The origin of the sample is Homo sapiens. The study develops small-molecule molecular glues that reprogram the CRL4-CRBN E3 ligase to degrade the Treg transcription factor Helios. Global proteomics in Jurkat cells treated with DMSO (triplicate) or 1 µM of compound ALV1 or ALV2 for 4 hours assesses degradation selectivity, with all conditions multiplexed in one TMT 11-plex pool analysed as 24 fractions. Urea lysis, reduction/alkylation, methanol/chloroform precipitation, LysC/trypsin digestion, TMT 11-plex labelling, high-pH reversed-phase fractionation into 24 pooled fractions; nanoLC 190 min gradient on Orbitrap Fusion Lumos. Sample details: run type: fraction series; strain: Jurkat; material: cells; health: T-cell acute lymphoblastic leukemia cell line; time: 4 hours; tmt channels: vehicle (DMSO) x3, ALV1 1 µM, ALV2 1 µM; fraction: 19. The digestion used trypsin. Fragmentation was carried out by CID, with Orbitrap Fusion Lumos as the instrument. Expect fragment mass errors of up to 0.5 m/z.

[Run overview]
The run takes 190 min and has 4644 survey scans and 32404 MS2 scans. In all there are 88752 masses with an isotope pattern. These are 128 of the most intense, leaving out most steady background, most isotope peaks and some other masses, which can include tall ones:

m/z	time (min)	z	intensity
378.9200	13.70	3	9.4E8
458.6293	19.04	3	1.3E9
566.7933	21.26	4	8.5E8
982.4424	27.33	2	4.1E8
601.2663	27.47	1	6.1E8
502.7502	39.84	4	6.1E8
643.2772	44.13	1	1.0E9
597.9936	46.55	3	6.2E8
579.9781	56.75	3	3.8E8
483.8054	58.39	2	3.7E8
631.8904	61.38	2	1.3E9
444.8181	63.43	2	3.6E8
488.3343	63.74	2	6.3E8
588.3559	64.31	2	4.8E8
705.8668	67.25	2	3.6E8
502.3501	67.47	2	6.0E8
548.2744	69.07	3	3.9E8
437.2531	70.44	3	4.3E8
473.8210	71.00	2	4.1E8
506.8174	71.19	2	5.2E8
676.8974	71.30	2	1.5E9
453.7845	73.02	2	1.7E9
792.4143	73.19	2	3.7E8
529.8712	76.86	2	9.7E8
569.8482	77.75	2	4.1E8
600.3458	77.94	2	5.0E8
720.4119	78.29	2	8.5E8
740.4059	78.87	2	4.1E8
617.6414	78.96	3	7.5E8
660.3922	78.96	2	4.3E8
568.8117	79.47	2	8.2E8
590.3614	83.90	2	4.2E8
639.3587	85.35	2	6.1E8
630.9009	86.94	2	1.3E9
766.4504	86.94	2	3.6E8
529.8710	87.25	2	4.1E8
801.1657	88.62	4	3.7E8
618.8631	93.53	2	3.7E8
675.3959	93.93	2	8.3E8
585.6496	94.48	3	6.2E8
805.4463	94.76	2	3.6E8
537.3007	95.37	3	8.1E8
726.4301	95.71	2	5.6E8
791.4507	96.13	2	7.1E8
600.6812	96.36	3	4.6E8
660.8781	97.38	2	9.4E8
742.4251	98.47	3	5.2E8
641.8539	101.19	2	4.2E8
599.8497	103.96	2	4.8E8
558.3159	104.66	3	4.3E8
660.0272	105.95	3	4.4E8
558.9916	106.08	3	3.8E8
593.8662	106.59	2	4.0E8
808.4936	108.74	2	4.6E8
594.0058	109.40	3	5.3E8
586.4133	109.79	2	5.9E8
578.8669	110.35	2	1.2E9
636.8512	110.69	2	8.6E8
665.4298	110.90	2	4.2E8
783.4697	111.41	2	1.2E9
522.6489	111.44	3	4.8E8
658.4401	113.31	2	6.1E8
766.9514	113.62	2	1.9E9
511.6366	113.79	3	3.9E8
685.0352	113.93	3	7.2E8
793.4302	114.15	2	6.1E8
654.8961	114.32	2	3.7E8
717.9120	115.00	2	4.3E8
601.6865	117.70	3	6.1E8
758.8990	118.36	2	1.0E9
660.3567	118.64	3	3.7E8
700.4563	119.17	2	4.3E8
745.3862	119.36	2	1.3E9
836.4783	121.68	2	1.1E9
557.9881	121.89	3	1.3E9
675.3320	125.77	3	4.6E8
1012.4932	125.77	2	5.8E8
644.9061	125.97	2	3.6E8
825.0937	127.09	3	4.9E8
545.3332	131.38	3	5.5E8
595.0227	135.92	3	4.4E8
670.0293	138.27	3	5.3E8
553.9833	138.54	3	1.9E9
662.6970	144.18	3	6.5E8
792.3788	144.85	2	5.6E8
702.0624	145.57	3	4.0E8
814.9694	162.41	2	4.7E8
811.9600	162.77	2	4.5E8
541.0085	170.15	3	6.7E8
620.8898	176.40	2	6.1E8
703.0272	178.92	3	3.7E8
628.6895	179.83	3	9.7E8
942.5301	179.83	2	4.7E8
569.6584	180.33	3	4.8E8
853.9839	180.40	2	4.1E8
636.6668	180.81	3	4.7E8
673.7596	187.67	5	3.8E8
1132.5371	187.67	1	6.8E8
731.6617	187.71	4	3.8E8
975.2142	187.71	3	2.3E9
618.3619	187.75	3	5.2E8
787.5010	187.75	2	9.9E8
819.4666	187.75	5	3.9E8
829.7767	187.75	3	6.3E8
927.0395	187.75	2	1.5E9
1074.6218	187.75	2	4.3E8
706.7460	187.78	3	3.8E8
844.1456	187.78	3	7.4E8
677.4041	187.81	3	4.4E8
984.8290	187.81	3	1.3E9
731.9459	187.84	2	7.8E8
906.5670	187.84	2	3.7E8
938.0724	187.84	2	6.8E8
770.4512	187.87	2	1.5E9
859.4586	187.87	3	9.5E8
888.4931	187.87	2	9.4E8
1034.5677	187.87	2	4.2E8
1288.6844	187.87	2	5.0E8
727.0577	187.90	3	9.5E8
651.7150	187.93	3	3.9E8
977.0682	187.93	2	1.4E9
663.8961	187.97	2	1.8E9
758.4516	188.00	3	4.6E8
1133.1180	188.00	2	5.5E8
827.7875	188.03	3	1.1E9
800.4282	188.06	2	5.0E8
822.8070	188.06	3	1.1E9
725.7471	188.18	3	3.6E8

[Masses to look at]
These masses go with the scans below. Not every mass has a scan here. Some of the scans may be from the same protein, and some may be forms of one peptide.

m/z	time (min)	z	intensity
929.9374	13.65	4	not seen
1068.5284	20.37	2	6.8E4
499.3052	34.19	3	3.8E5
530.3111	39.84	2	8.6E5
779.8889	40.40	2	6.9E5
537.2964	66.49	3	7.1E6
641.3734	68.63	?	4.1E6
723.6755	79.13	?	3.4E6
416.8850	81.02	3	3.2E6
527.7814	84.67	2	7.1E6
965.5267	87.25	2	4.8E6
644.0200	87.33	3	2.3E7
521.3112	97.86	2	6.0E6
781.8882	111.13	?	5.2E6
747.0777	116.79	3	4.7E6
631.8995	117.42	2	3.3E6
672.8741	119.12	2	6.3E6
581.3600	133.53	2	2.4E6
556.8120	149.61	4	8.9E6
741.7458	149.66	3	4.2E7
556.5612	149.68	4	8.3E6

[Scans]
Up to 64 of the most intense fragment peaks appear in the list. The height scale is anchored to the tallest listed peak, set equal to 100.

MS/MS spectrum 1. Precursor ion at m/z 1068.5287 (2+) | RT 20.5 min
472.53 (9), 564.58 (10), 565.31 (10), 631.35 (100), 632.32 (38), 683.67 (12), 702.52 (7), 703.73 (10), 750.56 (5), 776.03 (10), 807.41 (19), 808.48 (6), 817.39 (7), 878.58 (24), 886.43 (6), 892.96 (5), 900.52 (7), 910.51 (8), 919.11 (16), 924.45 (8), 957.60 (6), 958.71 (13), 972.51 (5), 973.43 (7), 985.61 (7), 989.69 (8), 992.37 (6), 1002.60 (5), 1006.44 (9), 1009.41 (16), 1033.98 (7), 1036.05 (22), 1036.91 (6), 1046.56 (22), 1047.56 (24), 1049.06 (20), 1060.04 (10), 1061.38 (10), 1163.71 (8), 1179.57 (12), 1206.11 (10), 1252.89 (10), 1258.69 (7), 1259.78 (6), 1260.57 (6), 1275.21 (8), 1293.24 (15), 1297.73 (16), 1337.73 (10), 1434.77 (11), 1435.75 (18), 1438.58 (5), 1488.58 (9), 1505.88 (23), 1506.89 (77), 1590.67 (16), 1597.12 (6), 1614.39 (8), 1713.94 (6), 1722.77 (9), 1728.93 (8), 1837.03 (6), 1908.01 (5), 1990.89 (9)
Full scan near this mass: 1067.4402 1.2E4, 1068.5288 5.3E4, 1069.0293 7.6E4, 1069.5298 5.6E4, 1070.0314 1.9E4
Proposed peptide: [+229.1629]-AGGTDAPSAN[+0.9840]GEAGGESTK[+229.1629] (95%)
Protein: DnaJ homolog subfamily B member 12 (DNAJB12, Q9NXW2)
Annotated peaks: y(3) at 564.58, b(5) at 631.35, b(5) isotope at 632.32, b(6) at 702.52, y(5) at 750.56, y(6) at 807.41, y(6) isotope at 808.48, y(7) at 878.58, b(8) at 886.43, b(9) at 957.60, y(8)-H2O at 989.69, y(9)-H2O at 1046.56, y(9)-NH3 at 1047.56, y(10) at 1179.57, b(12) at 1258.69, b(12) isotope at 1259.78, y(12) at 1337.73, y(13) at 1434.77, y(14) at 1505.88

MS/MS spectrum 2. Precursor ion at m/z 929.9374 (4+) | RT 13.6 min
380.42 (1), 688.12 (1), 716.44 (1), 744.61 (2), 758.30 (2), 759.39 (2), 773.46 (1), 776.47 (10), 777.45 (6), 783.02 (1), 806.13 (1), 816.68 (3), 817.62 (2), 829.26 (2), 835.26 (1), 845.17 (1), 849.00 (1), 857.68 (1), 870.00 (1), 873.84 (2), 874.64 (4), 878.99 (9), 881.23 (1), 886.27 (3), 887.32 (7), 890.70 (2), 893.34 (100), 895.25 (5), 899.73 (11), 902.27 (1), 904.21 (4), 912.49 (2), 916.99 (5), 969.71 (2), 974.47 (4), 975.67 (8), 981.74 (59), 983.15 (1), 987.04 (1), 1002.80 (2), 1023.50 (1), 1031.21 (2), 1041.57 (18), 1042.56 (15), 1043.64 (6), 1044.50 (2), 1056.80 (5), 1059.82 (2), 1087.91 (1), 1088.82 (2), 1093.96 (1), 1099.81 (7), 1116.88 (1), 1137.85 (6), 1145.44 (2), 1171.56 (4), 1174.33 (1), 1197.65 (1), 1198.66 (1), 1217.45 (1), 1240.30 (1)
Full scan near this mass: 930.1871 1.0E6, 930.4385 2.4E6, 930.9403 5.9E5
Proposed peptide: no reliable match

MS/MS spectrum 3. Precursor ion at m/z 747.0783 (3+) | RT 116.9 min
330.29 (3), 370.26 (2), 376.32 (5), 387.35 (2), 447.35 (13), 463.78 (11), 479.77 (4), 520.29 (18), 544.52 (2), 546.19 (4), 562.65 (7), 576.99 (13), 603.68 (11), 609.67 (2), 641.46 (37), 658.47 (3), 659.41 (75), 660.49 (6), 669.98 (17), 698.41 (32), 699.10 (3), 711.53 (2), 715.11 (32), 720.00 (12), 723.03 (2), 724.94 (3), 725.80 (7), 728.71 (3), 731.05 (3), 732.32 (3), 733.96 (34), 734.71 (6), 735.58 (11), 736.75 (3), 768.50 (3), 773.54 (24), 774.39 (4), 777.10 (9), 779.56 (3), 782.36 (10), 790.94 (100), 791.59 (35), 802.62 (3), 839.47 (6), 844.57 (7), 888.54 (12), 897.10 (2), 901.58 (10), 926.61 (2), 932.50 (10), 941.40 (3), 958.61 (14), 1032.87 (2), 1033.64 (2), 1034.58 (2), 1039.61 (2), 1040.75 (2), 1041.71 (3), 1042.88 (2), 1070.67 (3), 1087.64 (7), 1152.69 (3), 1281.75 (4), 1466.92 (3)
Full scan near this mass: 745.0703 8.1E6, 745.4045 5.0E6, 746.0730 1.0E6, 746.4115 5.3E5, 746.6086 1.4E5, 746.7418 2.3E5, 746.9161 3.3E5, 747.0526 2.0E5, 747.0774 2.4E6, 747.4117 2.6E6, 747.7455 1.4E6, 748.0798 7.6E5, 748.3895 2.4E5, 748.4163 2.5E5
Proposed peptide: [+229.1629]-HEIAVM[+15.9949]LLEGGANPDAK[+229.1629] (99%)
Protein: 26S proteasome non-ATPase regulatory subunit 10 (PSMD10, O75832)
Annotated peaks: y(4)++ at 330.29, y(1) at 376.32, y(5)++ at 387.35, y(2) at 447.35, b(6)++ at 463.78, y(8)++ at 479.77, b(7)++ at 520.29, b(8)++ at 576.99, b(9)++ at 641.46, y(4) at 659.41, y(4) isotope at 660.49, b(10)++ at 669.98, b(11)++ at 698.41, b(12)-H2O++ at 724.94, y(12)++ at 731.05, b(12)++ at 733.96, y(5) at 773.54, y(5) isotope at 774.39, b(5) at 779.56, b(13)-H2O++ or b(13)-NH3++ at 782.36, b(13)++ at 790.94, b(14)++ at 839.47, y(6) at 844.57, b(15)++ at 897.10, y(7) at 901.58, b(6) at 926.61, b(16)++ at 932.50, y(8) at 958.61, b(7) at 1039.61, y(9) at 1087.64, b(8) at 1152.69, b(9) at 1281.75, b(12) at 1466.92

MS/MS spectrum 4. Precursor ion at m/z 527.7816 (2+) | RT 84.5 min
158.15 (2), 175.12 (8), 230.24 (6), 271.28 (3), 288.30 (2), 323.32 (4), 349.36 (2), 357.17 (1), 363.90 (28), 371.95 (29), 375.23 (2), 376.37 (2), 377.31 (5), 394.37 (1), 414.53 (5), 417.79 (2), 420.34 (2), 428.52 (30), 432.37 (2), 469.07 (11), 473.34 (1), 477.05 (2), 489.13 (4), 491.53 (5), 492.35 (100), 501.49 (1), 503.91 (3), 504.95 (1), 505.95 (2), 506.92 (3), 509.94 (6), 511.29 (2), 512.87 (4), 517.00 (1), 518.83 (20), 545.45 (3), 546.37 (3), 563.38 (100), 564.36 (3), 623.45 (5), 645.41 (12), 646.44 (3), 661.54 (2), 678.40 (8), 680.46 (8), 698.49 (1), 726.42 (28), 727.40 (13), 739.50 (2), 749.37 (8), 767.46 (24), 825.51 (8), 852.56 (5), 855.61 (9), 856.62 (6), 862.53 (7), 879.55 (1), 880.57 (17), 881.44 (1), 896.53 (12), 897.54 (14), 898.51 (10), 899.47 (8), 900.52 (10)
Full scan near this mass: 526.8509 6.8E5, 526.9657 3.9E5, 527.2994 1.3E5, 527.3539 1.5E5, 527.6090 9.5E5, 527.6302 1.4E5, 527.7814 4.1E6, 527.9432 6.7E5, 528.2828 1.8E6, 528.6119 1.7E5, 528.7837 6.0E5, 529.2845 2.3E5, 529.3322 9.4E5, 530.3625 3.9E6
Proposed peptide: [+229.1629]-FDMGSLR (99%)
Protein: TNF receptor-associated factor 6 (TRAF6, Q9Y4K3)
Annotated peaks: y(1) at 175.12, y(2)-NH3 at 271.28, y(2) at 288.30, a(1) at 349.36, b(1) at 377.31, y(4) at 432.37, b(2) at 492.35, precursor-H2O++ at 518.83, y(5)-H2O at 545.45, y(5) at 563.38, y(5) isotope at 564.36, b(3) at 623.45, y(6) at 678.40, b(4) at 680.46, b(5)-H2O at 749.37, b(5) at 767.46, a(6) at 852.56, b(6)-H2O at 862.53, b(6) at 880.57, b(6) isotope at 881.44

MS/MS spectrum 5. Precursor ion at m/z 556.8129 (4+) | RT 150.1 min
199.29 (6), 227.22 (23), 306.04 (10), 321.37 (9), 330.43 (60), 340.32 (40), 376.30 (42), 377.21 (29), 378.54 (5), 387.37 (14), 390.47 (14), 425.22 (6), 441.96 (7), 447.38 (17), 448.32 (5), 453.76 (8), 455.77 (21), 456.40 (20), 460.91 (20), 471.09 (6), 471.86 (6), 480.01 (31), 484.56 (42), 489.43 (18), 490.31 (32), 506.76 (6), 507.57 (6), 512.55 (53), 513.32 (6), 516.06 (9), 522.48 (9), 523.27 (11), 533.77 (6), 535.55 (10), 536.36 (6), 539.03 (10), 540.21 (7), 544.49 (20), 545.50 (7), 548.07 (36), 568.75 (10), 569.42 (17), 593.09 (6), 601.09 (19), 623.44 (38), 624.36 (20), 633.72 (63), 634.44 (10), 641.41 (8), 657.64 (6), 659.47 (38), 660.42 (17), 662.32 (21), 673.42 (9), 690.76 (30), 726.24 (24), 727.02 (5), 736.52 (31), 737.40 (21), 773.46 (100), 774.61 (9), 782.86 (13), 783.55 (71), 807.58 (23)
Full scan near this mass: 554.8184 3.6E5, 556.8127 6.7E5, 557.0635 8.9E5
Proposed peptide: [+229.1629]-HEIAVMLLEGGANPDAK[+229.1629] selected as M+1 (99%)
Protein: 26S proteasome non-ATPase regulatory subunit 10 (PSMD10, O75832)
Annotated peaks: y(4)++ at 330.43, y(1) at 376.30, y(5)++ at 387.37, b(5)++ at 390.47, y(2) at 447.38, y(2) isotope at 448.32, b(6)++ at 455.77, y(8)++ at 480.01, b(7)++ at 512.55, y(9)++ at 544.49, b(8)++ at 568.75, y(10)++ at 601.09, b(9)++ at 633.72, y(4)-H2O at 641.41, y(11)++ at 657.64, y(4) at 659.47, y(4) isotope at 660.42, b(4)-H2O or b(10)++ at 662.32, b(11)++ at 690.76, b(12)++ at 726.24, y(5) at 773.46, y(5) isotope at 774.61, b(13)++ at 782.86

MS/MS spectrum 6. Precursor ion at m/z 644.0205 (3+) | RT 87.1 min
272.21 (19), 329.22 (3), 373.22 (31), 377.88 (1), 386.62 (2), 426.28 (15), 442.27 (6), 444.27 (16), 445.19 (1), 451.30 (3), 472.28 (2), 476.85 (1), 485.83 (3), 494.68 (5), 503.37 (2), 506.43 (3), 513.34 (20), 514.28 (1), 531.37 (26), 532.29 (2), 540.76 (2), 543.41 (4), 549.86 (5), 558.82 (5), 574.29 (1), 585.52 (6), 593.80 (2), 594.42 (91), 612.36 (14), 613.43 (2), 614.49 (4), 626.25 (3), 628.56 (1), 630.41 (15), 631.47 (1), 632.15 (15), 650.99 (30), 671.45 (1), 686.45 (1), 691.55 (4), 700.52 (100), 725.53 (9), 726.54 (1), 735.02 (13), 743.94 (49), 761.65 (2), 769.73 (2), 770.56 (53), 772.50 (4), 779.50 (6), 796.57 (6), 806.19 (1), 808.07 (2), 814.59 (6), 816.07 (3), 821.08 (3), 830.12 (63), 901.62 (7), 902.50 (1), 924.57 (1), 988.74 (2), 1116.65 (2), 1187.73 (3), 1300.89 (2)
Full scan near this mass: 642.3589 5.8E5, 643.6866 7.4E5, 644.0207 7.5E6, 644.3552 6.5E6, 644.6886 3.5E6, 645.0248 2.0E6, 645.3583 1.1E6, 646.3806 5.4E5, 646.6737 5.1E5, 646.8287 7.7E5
Proposed peptide: [+229.1629]-ELAAGTESQALVSATPR (99%)
Protein: Kinetochore-associated protein NSL1 homolog (NSL1, Q96IY1)
Annotated peaks: y(2) at 272.21, y(3) at 373.22, y(4)-H2O at 426.28, y(4) at 444.27, y(4) isotope at 445.19, b(7)++ at 451.30, b(8)-H2O++ at 485.83, y(10)-H2O++ at 506.43, y(5)-H2O at 513.34, y(5)-H2O isotope at 514.28, y(5) at 531.37, y(5) isotope at 532.29, b(3) at 543.41, b(9)-H2O++ at 549.86, b(9)++ at 558.82, b(10)-H2O++ at 585.52, b(10)++ at 594.42, y(6)-H2O at 612.36, y(6)-H2O isotope at 613.43, b(4) at 614.49, y(6) at 630.41, y(6) isotope at 631.47, b(11)++ at 650.99, b(12)-H2O++ at 691.55, b(12)++ at 700.52, y(7)-H2O at 725.53, y(7)-H2O isotope at 726.54, b(13)-H2O++ at 735.02, b(13)++ at 743.94, b(14)-H2O++ at 770.56, b(6) at 772.50, b(14)++ at 779.50, y(8)-H2O at 796.57, y(8) at 814.59, b(15)-H2O++ at 821.08, b(15)++ at 830.12, b(7) at 901.62, b(7) isotope at 902.50, b(9) at 1116.65, b(10) at 1187.73

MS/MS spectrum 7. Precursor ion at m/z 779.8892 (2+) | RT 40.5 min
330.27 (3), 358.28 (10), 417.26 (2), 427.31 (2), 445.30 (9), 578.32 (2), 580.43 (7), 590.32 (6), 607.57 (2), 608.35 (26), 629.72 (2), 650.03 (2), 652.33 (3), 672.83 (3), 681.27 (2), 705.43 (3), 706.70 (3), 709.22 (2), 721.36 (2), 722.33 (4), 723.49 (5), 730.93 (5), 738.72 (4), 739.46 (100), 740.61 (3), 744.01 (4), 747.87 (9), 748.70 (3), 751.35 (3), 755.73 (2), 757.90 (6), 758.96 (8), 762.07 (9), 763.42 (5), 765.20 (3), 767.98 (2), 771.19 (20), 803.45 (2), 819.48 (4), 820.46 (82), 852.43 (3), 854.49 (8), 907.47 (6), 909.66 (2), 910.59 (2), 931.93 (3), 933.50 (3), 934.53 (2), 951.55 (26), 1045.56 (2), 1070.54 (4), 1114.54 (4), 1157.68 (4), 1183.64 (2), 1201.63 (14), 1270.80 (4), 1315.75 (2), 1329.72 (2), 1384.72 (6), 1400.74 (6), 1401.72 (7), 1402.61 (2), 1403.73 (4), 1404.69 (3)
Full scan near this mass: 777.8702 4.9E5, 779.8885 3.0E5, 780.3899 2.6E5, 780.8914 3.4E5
Proposed peptide: [+229.1629]-QSYPN[+0.9840]SYSLNR (99%)
Protein: Solute carrier family 35 member E1 (SLC35E1, Q96K37)
Annotated peaks: a(1) at 330.27, b(1) at 358.28, a(2) at 417.26, b(2)-H2O at 427.31, b(2) at 445.30, a(3) at 580.43, b(3)-H2O at 590.32, b(3) at 608.35, y(5) at 652.33, b(4) at 705.43, y(6)-H2O at 721.36, y(6)-NH3 at 722.33, y(6) at 739.46, y(6) isotope at 740.61, precursor-H2O++ at 771.19, b(5)-NH3 at 803.45, b(5) at 820.46, y(7) at 854.49, b(6) at 907.47, y(8)-H2O at 933.50, y(8) at 951.55, b(7) at 1070.54, y(9) at 1114.54, b(8) at 1157.68, y(10)-H2O at 1183.64, y(10) at 1201.63, b(9) at 1270.80, b(10) at 1384.72

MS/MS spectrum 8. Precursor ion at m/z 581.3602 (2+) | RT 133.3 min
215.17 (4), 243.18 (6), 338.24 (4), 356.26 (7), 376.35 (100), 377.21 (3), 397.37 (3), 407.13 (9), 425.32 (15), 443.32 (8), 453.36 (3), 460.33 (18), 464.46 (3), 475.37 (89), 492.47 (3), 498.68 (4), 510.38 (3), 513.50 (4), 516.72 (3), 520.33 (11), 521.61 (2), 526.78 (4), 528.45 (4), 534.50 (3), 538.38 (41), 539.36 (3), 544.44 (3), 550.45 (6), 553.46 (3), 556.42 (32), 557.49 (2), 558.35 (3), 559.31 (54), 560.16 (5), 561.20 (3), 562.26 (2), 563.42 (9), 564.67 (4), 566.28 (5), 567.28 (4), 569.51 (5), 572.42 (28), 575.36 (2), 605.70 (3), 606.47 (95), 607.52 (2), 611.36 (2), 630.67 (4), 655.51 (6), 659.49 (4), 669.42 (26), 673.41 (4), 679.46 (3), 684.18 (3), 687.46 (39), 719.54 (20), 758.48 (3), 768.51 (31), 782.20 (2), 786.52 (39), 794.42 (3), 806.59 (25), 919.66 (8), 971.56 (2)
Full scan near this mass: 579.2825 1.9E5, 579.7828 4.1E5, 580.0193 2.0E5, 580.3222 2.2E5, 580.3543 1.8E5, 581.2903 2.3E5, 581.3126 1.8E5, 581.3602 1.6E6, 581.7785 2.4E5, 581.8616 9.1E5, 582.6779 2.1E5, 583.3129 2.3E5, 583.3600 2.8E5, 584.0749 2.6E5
Proposed peptide: EILSLMVK[+229.1629] (99%)
Protein: TNF receptor-associated factor 6 (TRAF6, Q9Y4K3)
Annotated peaks: a(2) at 215.17, b(2) at 243.18, b(3)-H2O at 338.24, b(3) at 356.26, y(1) at 376.35, y(1) isotope at 377.21, b(4)-H2O at 425.32, b(4) at 443.32, y(6)++ at 460.33, y(2) at 475.37, a(5) at 528.45, b(5)-H2O at 538.38, b(5)-H2O isotope at 539.36, b(5) at 556.42, b(5) isotope at 557.49, precursor-H2O++ at 572.42, y(3) at 606.47, y(3) isotope at 607.52, a(6) at 659.49, b(6)-H2O at 669.42, b(6) at 687.46, y(4) at 719.54, a(7) at 758.48, b(7)-H2O at 768.51, b(7) at 786.52, y(5) at 806.59, y(6) at 919.66

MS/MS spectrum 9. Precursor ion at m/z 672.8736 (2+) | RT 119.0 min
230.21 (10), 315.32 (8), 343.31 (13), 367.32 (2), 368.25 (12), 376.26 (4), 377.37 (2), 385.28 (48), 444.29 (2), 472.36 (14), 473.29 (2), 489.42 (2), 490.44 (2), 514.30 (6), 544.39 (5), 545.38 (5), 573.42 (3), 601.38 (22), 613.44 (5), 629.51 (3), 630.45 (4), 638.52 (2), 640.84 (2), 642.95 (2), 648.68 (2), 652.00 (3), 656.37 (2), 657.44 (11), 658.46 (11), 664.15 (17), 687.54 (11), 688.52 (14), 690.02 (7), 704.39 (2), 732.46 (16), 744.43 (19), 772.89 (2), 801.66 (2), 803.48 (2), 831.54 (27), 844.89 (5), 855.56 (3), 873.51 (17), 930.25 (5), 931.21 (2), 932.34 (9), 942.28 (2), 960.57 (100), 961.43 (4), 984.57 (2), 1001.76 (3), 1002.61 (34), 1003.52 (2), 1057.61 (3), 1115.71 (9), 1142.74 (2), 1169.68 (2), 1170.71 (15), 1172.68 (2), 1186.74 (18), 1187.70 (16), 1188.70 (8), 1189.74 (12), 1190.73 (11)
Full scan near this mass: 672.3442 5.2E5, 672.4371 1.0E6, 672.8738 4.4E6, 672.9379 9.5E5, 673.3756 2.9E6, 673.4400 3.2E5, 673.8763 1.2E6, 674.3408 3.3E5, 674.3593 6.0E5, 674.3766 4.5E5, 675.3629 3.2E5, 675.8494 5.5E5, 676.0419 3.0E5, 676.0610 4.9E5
Proposed peptide: [+229.1629]-IEEMVEPLR (99%)
Protein: UDP-glucuronic acid decarboxylase 1 (UXS1, Q8NBZ7)
Annotated peaks: a(1) at 315.32, b(1) at 343.31, y(3)-H2O at 367.32, y(3)-NH3 at 368.25, y(3) at 385.28, b(2) at 472.36, b(2) isotope at 473.29, y(4) at 514.30, a(3) at 573.42, b(3) at 601.38, y(5) at 613.44, precursor-H2O++ at 664.15, b(4) at 732.46, y(6) at 744.43, b(5) at 831.54, y(7)-H2O at 855.56, y(7) at 873.51, b(6) at 960.57, b(6) isotope at 961.43, y(8)-H2O at 984.57, y(8) at 1002.61, y(8) isotope at 1003.52, b(7) at 1057.61, a(8) at 1142.74, b(8) at 1170.71

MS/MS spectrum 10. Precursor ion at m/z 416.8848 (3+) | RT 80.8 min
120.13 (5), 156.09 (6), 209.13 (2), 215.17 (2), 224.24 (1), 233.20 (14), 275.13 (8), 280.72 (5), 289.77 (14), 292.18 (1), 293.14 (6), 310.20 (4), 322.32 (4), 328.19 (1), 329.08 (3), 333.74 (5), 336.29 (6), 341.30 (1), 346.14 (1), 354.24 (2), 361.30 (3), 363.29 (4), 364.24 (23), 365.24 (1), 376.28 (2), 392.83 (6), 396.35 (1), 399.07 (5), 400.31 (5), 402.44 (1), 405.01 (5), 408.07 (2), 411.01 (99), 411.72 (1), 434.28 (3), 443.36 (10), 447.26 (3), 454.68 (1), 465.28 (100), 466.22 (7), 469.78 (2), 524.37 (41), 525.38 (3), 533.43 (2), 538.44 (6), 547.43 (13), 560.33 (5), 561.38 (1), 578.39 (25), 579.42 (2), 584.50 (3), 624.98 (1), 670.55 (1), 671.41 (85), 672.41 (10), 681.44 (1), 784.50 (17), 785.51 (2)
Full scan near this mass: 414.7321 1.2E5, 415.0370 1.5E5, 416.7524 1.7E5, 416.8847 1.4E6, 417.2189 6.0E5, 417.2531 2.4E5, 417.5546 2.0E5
Proposed peptide: [+229.1629]-MYFLTAHH (99%)
Protein: Protease 1 (P15636, Achromobacter lyticus), a common contaminant
Annotated peaks: imm(F) at 120.13, y(1) at 156.09, y(4)++ at 233.20, y(2)-H2O at 275.13, y(5)-H2O++ at 280.72, y(5)++ at 289.77, y(2) at 293.14, b(1) at 361.30, y(6)++ at 363.29, y(3) at 364.24, y(3) isotope at 365.24, b(4)++ at 392.83, precursor-H2O+++ at 411.01, b(5)-H2O++ at 434.28, b(5)++ at 443.36, y(4)-H2O at 447.26, y(4) at 465.28, y(4) isotope at 466.22, b(6)-H2O++ at 469.78, b(2) at 524.37, b(2) isotope at 525.38, b(7)++ at 547.43, y(5)-H2O at 560.33, y(5)-H2O isotope at 561.38, y(5) at 578.39, y(5) isotope at 579.42, b(3) at 671.41, b(3) isotope at 672.41, b(4) at 784.50, b(4) isotope at 785.51

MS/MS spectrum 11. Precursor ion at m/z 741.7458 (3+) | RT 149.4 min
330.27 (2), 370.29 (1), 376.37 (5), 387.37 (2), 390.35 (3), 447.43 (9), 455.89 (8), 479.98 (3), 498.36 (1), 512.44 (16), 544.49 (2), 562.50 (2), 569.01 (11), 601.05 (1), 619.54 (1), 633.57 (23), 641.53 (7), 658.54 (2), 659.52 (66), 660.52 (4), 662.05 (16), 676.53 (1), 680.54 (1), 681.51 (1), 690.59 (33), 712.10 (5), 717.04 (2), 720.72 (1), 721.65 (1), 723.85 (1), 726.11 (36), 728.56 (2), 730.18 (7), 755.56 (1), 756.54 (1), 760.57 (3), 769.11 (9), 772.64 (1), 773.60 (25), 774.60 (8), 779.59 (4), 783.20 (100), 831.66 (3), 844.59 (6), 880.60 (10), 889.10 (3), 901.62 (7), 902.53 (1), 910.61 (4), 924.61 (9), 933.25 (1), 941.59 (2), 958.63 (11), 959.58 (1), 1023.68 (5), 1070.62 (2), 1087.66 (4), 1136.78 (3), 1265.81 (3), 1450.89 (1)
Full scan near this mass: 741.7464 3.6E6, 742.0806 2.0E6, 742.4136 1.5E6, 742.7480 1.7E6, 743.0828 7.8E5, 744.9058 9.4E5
Relative to scan 3, this peptide measures about 16.00 Da lighter. The peaks in common include that scan's y(4)++, y(5), y(5)++, y(6), y(7), y(8), y(8)++ and y(9). Moved by the same mass, divided by the ion's charge: that scan's b(6) to 910.61, b(6)++ to 455.89, b(7) to 1023.68, b(7)++ to 512.44, b(8) to 1136.78.
Proposed peptide: [+229.1629]-HEIAVMLLEGGANPDAK[+229.1629] (99%)
Protein: 26S proteasome non-ATPase regulatory subunit 10 (PSMD10, O75832)
Annotated peaks: y(4)++ at 330.27, y(1) at 376.37, y(5)++ at 387.37, b(5)++ at 390.35, y(2) at 447.43, b(6)++ at 455.89, y(8)++ at 479.98, b(7)++ at 512.44, y(3) at 562.50, b(8)++ at 569.01, b(9)++ at 633.57, y(4)-H2O at 641.53, y(4) at 659.52, y(4) isotope at 660.52, b(10)++ at 662.05, b(4) at 680.54, b(11)++ at 690.59, b(12)-H2O++ at 717.04, b(12)++ at 726.11, y(5) at 773.60, y(5) isotope at 774.60, b(5) at 779.59, b(13)++ at 783.20, b(14)++ at 831.66, y(6) at 844.59, b(15)++ at 889.10, y(7) at 901.62, y(7) isotope at 902.53, b(6) at 910.61, b(16)++ at 924.61, y(8) at 958.63, y(8) isotope at 959.58, b(7) at 1023.68, y(9) at 1087.66, b(8) at 1136.78, b(9) at 1265.81, b(12) at 1450.89

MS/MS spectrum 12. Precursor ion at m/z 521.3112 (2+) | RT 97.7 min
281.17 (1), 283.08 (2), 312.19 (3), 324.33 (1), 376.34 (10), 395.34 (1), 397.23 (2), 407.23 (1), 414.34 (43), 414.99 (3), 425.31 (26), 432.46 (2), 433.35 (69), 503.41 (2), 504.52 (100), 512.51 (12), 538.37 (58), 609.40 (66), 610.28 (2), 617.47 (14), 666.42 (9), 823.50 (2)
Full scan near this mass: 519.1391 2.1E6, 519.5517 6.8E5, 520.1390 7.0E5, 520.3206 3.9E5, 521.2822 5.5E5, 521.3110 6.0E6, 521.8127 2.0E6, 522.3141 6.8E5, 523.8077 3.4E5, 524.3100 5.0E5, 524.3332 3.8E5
Proposed peptide: [+42.0106]-VLGPEQK[+229.1629] (90%)
Protein: Natural resistance-associated macrophage protein 2 (SLC11A2, P49281)
Annotated peaks: b(3) at 312.19, y(1) at 376.34, y(2) at 504.52, precursor-H2O++ at 512.51, b(5) at 538.37, b(6) at 666.42

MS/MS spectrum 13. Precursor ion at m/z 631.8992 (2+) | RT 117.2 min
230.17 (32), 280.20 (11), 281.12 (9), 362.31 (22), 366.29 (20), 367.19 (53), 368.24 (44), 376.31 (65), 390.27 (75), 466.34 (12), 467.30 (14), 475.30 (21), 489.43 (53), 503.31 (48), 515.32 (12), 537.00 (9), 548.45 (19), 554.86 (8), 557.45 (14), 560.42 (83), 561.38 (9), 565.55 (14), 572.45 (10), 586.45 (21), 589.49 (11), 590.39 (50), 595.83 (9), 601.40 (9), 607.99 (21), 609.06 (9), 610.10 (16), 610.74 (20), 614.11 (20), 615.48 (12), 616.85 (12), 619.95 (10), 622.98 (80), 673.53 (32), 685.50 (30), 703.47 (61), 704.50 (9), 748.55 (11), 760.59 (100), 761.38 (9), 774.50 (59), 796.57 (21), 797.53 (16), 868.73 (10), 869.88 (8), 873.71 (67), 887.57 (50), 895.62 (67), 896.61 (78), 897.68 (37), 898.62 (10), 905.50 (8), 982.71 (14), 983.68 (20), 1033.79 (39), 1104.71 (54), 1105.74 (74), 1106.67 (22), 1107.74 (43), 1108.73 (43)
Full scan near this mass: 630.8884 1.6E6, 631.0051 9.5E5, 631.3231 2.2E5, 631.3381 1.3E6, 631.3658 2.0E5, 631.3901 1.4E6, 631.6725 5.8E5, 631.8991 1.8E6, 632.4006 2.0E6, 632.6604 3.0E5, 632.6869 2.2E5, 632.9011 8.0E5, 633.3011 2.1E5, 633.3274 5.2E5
Proposed peptide: [+229.1629]-C[+57.0215]ISIALK[+229.1629] (99%)
Protein: DnaJ homolog subfamily B member 12 (DNAJB12, Q9NXW2)
Annotated peaks: a(1) at 362.31, y(1) at 376.31, b(1) at 390.27, a(2) at 475.30, y(2) at 489.43, b(2) at 503.31, y(3) at 560.42, y(3) isotope at 561.38, b(3)-H2O at 572.45, b(3) at 590.39, precursor-H2O++ at 622.98, y(4) at 673.53, b(4)-H2O at 685.50, b(4) at 703.47, b(4) isotope at 704.50, y(5) at 760.59, b(5) at 774.50, y(6) at 873.71, b(6) at 887.57

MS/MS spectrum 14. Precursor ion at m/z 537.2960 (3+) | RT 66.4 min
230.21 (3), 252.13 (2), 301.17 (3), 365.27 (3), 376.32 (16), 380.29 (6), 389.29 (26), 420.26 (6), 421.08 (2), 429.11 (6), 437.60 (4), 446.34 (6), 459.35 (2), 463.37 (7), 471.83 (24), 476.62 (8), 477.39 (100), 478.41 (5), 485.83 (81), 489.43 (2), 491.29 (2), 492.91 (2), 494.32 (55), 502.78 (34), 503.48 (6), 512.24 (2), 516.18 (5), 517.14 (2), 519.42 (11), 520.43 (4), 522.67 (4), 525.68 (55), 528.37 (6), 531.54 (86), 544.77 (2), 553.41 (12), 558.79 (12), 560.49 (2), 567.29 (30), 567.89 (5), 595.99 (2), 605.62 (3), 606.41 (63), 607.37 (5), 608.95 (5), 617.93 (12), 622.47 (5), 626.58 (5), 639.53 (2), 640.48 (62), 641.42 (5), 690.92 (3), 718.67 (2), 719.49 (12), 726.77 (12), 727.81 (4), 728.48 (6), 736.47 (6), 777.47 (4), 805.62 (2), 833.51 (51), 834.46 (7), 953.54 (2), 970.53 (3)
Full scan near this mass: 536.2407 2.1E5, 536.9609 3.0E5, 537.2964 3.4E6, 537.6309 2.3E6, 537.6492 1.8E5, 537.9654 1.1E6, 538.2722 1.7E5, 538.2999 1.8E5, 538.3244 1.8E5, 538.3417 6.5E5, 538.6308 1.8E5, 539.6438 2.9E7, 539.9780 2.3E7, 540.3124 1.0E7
Proposed peptide: [+229.1629]-NFDINHYTK[+229.1629] (99%)
Protein: Syndetin (VPS50, Q96JG6)
Annotated peaks: y(1) at 376.32, y(4)++ at 389.29, y(5)++ at 446.34, y(2)-H2O at 459.35, a(2) at 463.37, y(2) at 477.39, y(2) isotope at 478.41, b(6)++ at 485.83, b(2) at 491.29, y(6)++ at 502.78, precursor-H2O+++ at 531.54, y(7)++ at 560.49, b(7)++ at 567.29, b(3) at 606.41, b(3) isotope at 607.37, b(8)++ at 617.93, y(3)-H2O at 622.47, y(3) at 640.48, y(3) isotope at 641.42, b(4) at 719.49, y(4) at 777.47, b(5) at 833.51, b(5) isotope at 834.46, b(6)-NH3 at 953.54, b(6) at 970.53

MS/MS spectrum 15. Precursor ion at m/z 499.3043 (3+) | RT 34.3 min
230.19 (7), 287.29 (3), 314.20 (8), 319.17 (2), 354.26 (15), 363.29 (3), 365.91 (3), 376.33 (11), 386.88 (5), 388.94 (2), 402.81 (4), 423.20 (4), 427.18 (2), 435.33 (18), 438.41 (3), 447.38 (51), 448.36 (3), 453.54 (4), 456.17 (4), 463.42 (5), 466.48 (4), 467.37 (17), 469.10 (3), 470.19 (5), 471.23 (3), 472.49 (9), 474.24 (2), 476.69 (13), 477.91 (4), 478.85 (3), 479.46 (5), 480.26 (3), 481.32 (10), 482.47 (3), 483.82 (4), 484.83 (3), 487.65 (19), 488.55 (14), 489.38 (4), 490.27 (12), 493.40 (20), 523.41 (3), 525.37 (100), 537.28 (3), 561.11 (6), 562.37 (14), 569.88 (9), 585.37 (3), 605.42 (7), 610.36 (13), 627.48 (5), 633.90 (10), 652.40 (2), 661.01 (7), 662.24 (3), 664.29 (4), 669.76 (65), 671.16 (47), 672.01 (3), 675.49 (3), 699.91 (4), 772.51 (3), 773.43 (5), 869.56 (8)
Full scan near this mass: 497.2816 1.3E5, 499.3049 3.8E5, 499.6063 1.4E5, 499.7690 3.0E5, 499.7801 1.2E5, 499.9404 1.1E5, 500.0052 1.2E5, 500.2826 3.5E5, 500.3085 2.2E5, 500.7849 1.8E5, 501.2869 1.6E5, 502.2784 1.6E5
Proposed peptide: [+229.1629]-GPSRPPLDAK[+229.1629] (99%)
Protein: DNA dC->dU-editing enzyme APOBEC-3G (APOBEC3G, Q9HC16)
Annotated peaks: b(1) at 287.29, b(4)++ at 314.20, y(1) at 376.33, y(5)++ at 386.88, y(6)++ at 435.33, y(2) at 447.38, y(2) isotope at 448.36, precursor-H2O+++ at 493.40, b(8)++ at 525.37, y(3) at 562.37, y(9)++ at 605.42, b(4)-NH3 at 610.36, b(4) at 627.48, y(4) at 675.49, y(5) at 772.51, y(6) at 869.56

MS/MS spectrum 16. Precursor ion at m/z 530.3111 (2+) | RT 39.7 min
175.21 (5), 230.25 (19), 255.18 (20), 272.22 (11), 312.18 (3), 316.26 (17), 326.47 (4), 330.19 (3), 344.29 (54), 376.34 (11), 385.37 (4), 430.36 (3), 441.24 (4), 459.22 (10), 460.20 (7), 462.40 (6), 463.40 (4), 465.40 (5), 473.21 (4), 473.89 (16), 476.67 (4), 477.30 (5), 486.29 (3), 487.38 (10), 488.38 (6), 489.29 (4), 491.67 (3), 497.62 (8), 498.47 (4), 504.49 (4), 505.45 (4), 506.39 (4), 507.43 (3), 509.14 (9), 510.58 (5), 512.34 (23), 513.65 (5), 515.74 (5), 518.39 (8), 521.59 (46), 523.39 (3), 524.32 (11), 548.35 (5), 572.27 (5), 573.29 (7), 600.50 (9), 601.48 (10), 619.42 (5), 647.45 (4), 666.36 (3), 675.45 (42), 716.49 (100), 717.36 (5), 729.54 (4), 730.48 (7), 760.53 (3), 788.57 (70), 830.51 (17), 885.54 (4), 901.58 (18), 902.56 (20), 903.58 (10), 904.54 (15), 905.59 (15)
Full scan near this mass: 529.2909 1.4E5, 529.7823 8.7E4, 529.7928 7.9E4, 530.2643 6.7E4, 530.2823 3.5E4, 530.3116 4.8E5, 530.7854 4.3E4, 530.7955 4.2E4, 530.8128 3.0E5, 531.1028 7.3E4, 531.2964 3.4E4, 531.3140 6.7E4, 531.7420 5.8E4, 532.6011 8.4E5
Proposed peptide: [+229.1629]-NPAYIPR (99%)
Protein: Protein CASC3 (CASC3, O15234)
Annotated peaks: y(1) at 175.21, y(2)-NH3 at 255.18, y(2) at 272.22, a(1) at 316.26, b(1) at 344.29, y(3) at 385.37, b(2) at 441.24, b(3) at 512.34, precursor-H2O++ at 521.59, y(4) at 548.35, y(5) at 619.42, a(4) at 647.45, b(4) at 675.45, y(6) at 716.49, y(6) isotope at 717.36, a(5) at 760.53, b(5) at 788.57, b(6) at 885.54

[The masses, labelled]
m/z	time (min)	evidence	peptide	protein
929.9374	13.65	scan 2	unlabelled	-
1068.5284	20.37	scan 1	[+229.1629]-AGGTDAPSAN[+0.9840]GEAGGESTK[+229.1629]	DNAJB12
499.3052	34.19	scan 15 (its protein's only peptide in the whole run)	[+229.1629]-GPSRPPLDAK[+229.1629]	APOBEC3G (rests on one peptide)
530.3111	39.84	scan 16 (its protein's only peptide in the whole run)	[+229.1629]-NPAYIPR	CASC3 (rests on one peptide)
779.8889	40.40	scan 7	[+229.1629]-QSYPN[+0.9840]SYSLNR	SLC35E1
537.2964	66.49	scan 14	[+229.1629]-NFDINHYTK[+229.1629]	VPS50
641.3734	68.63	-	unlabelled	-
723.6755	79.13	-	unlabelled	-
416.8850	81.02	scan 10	[+229.1629]-MYFLTAHH	Protease 1 (P15636) of Achromobacter lyticus, a contaminant
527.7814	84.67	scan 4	[+229.1629]-FDMGSLR	TRAF6
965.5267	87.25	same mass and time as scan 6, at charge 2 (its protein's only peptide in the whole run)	[+229.1629]-ELAAGTESQALVSATPR	NSL1 (rests on one peptide)
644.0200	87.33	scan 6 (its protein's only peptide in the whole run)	[+229.1629]-ELAAGTESQALVSATPR	NSL1 (rests on one peptide)
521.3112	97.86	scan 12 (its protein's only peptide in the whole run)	[+42.0106]-VLGPEQK[+229.1629]	SLC11A2 (rests on one peptide)
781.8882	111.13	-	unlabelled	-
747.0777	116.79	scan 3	[+229.1629]-HEIAVM[+15.9949]LLEGGANPDAK[+229.1629]	PSMD10
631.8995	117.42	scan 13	[+229.1629]-C[+57.0215]ISIALK[+229.1629]	DNAJB12
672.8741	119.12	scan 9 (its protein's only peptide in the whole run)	[+229.1629]-IEEMVEPLR	UXS1 (rests on one peptide)
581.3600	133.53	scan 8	EILSLMVK[+229.1629]	TRAF6
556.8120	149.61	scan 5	[+229.1629]-HEIAVMLLEGGANPDAK[+229.1629] selected as M+1	PSMD10
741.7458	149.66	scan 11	[+229.1629]-HEIAVMLLEGGANPDAK[+229.1629]	PSMD10
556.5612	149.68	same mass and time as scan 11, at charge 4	[+229.1629]-HEIAVMLLEGGANPDAK[+229.1629]	PSMD10

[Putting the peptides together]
- Scans 1 and 13: 2 peptides of DnaJ homolog subfamily B member 12 (DNAJB12, Q9NXW2). These scans cover residues 11-17 and 74-92 of its 375 residues.
- Scans 4 and 8: 2 peptides of TNF receptor-associated factor 6 (TRAF6, Q9Y4K3). These scans cover residues 126-133 and 503-509 of its 522 residues.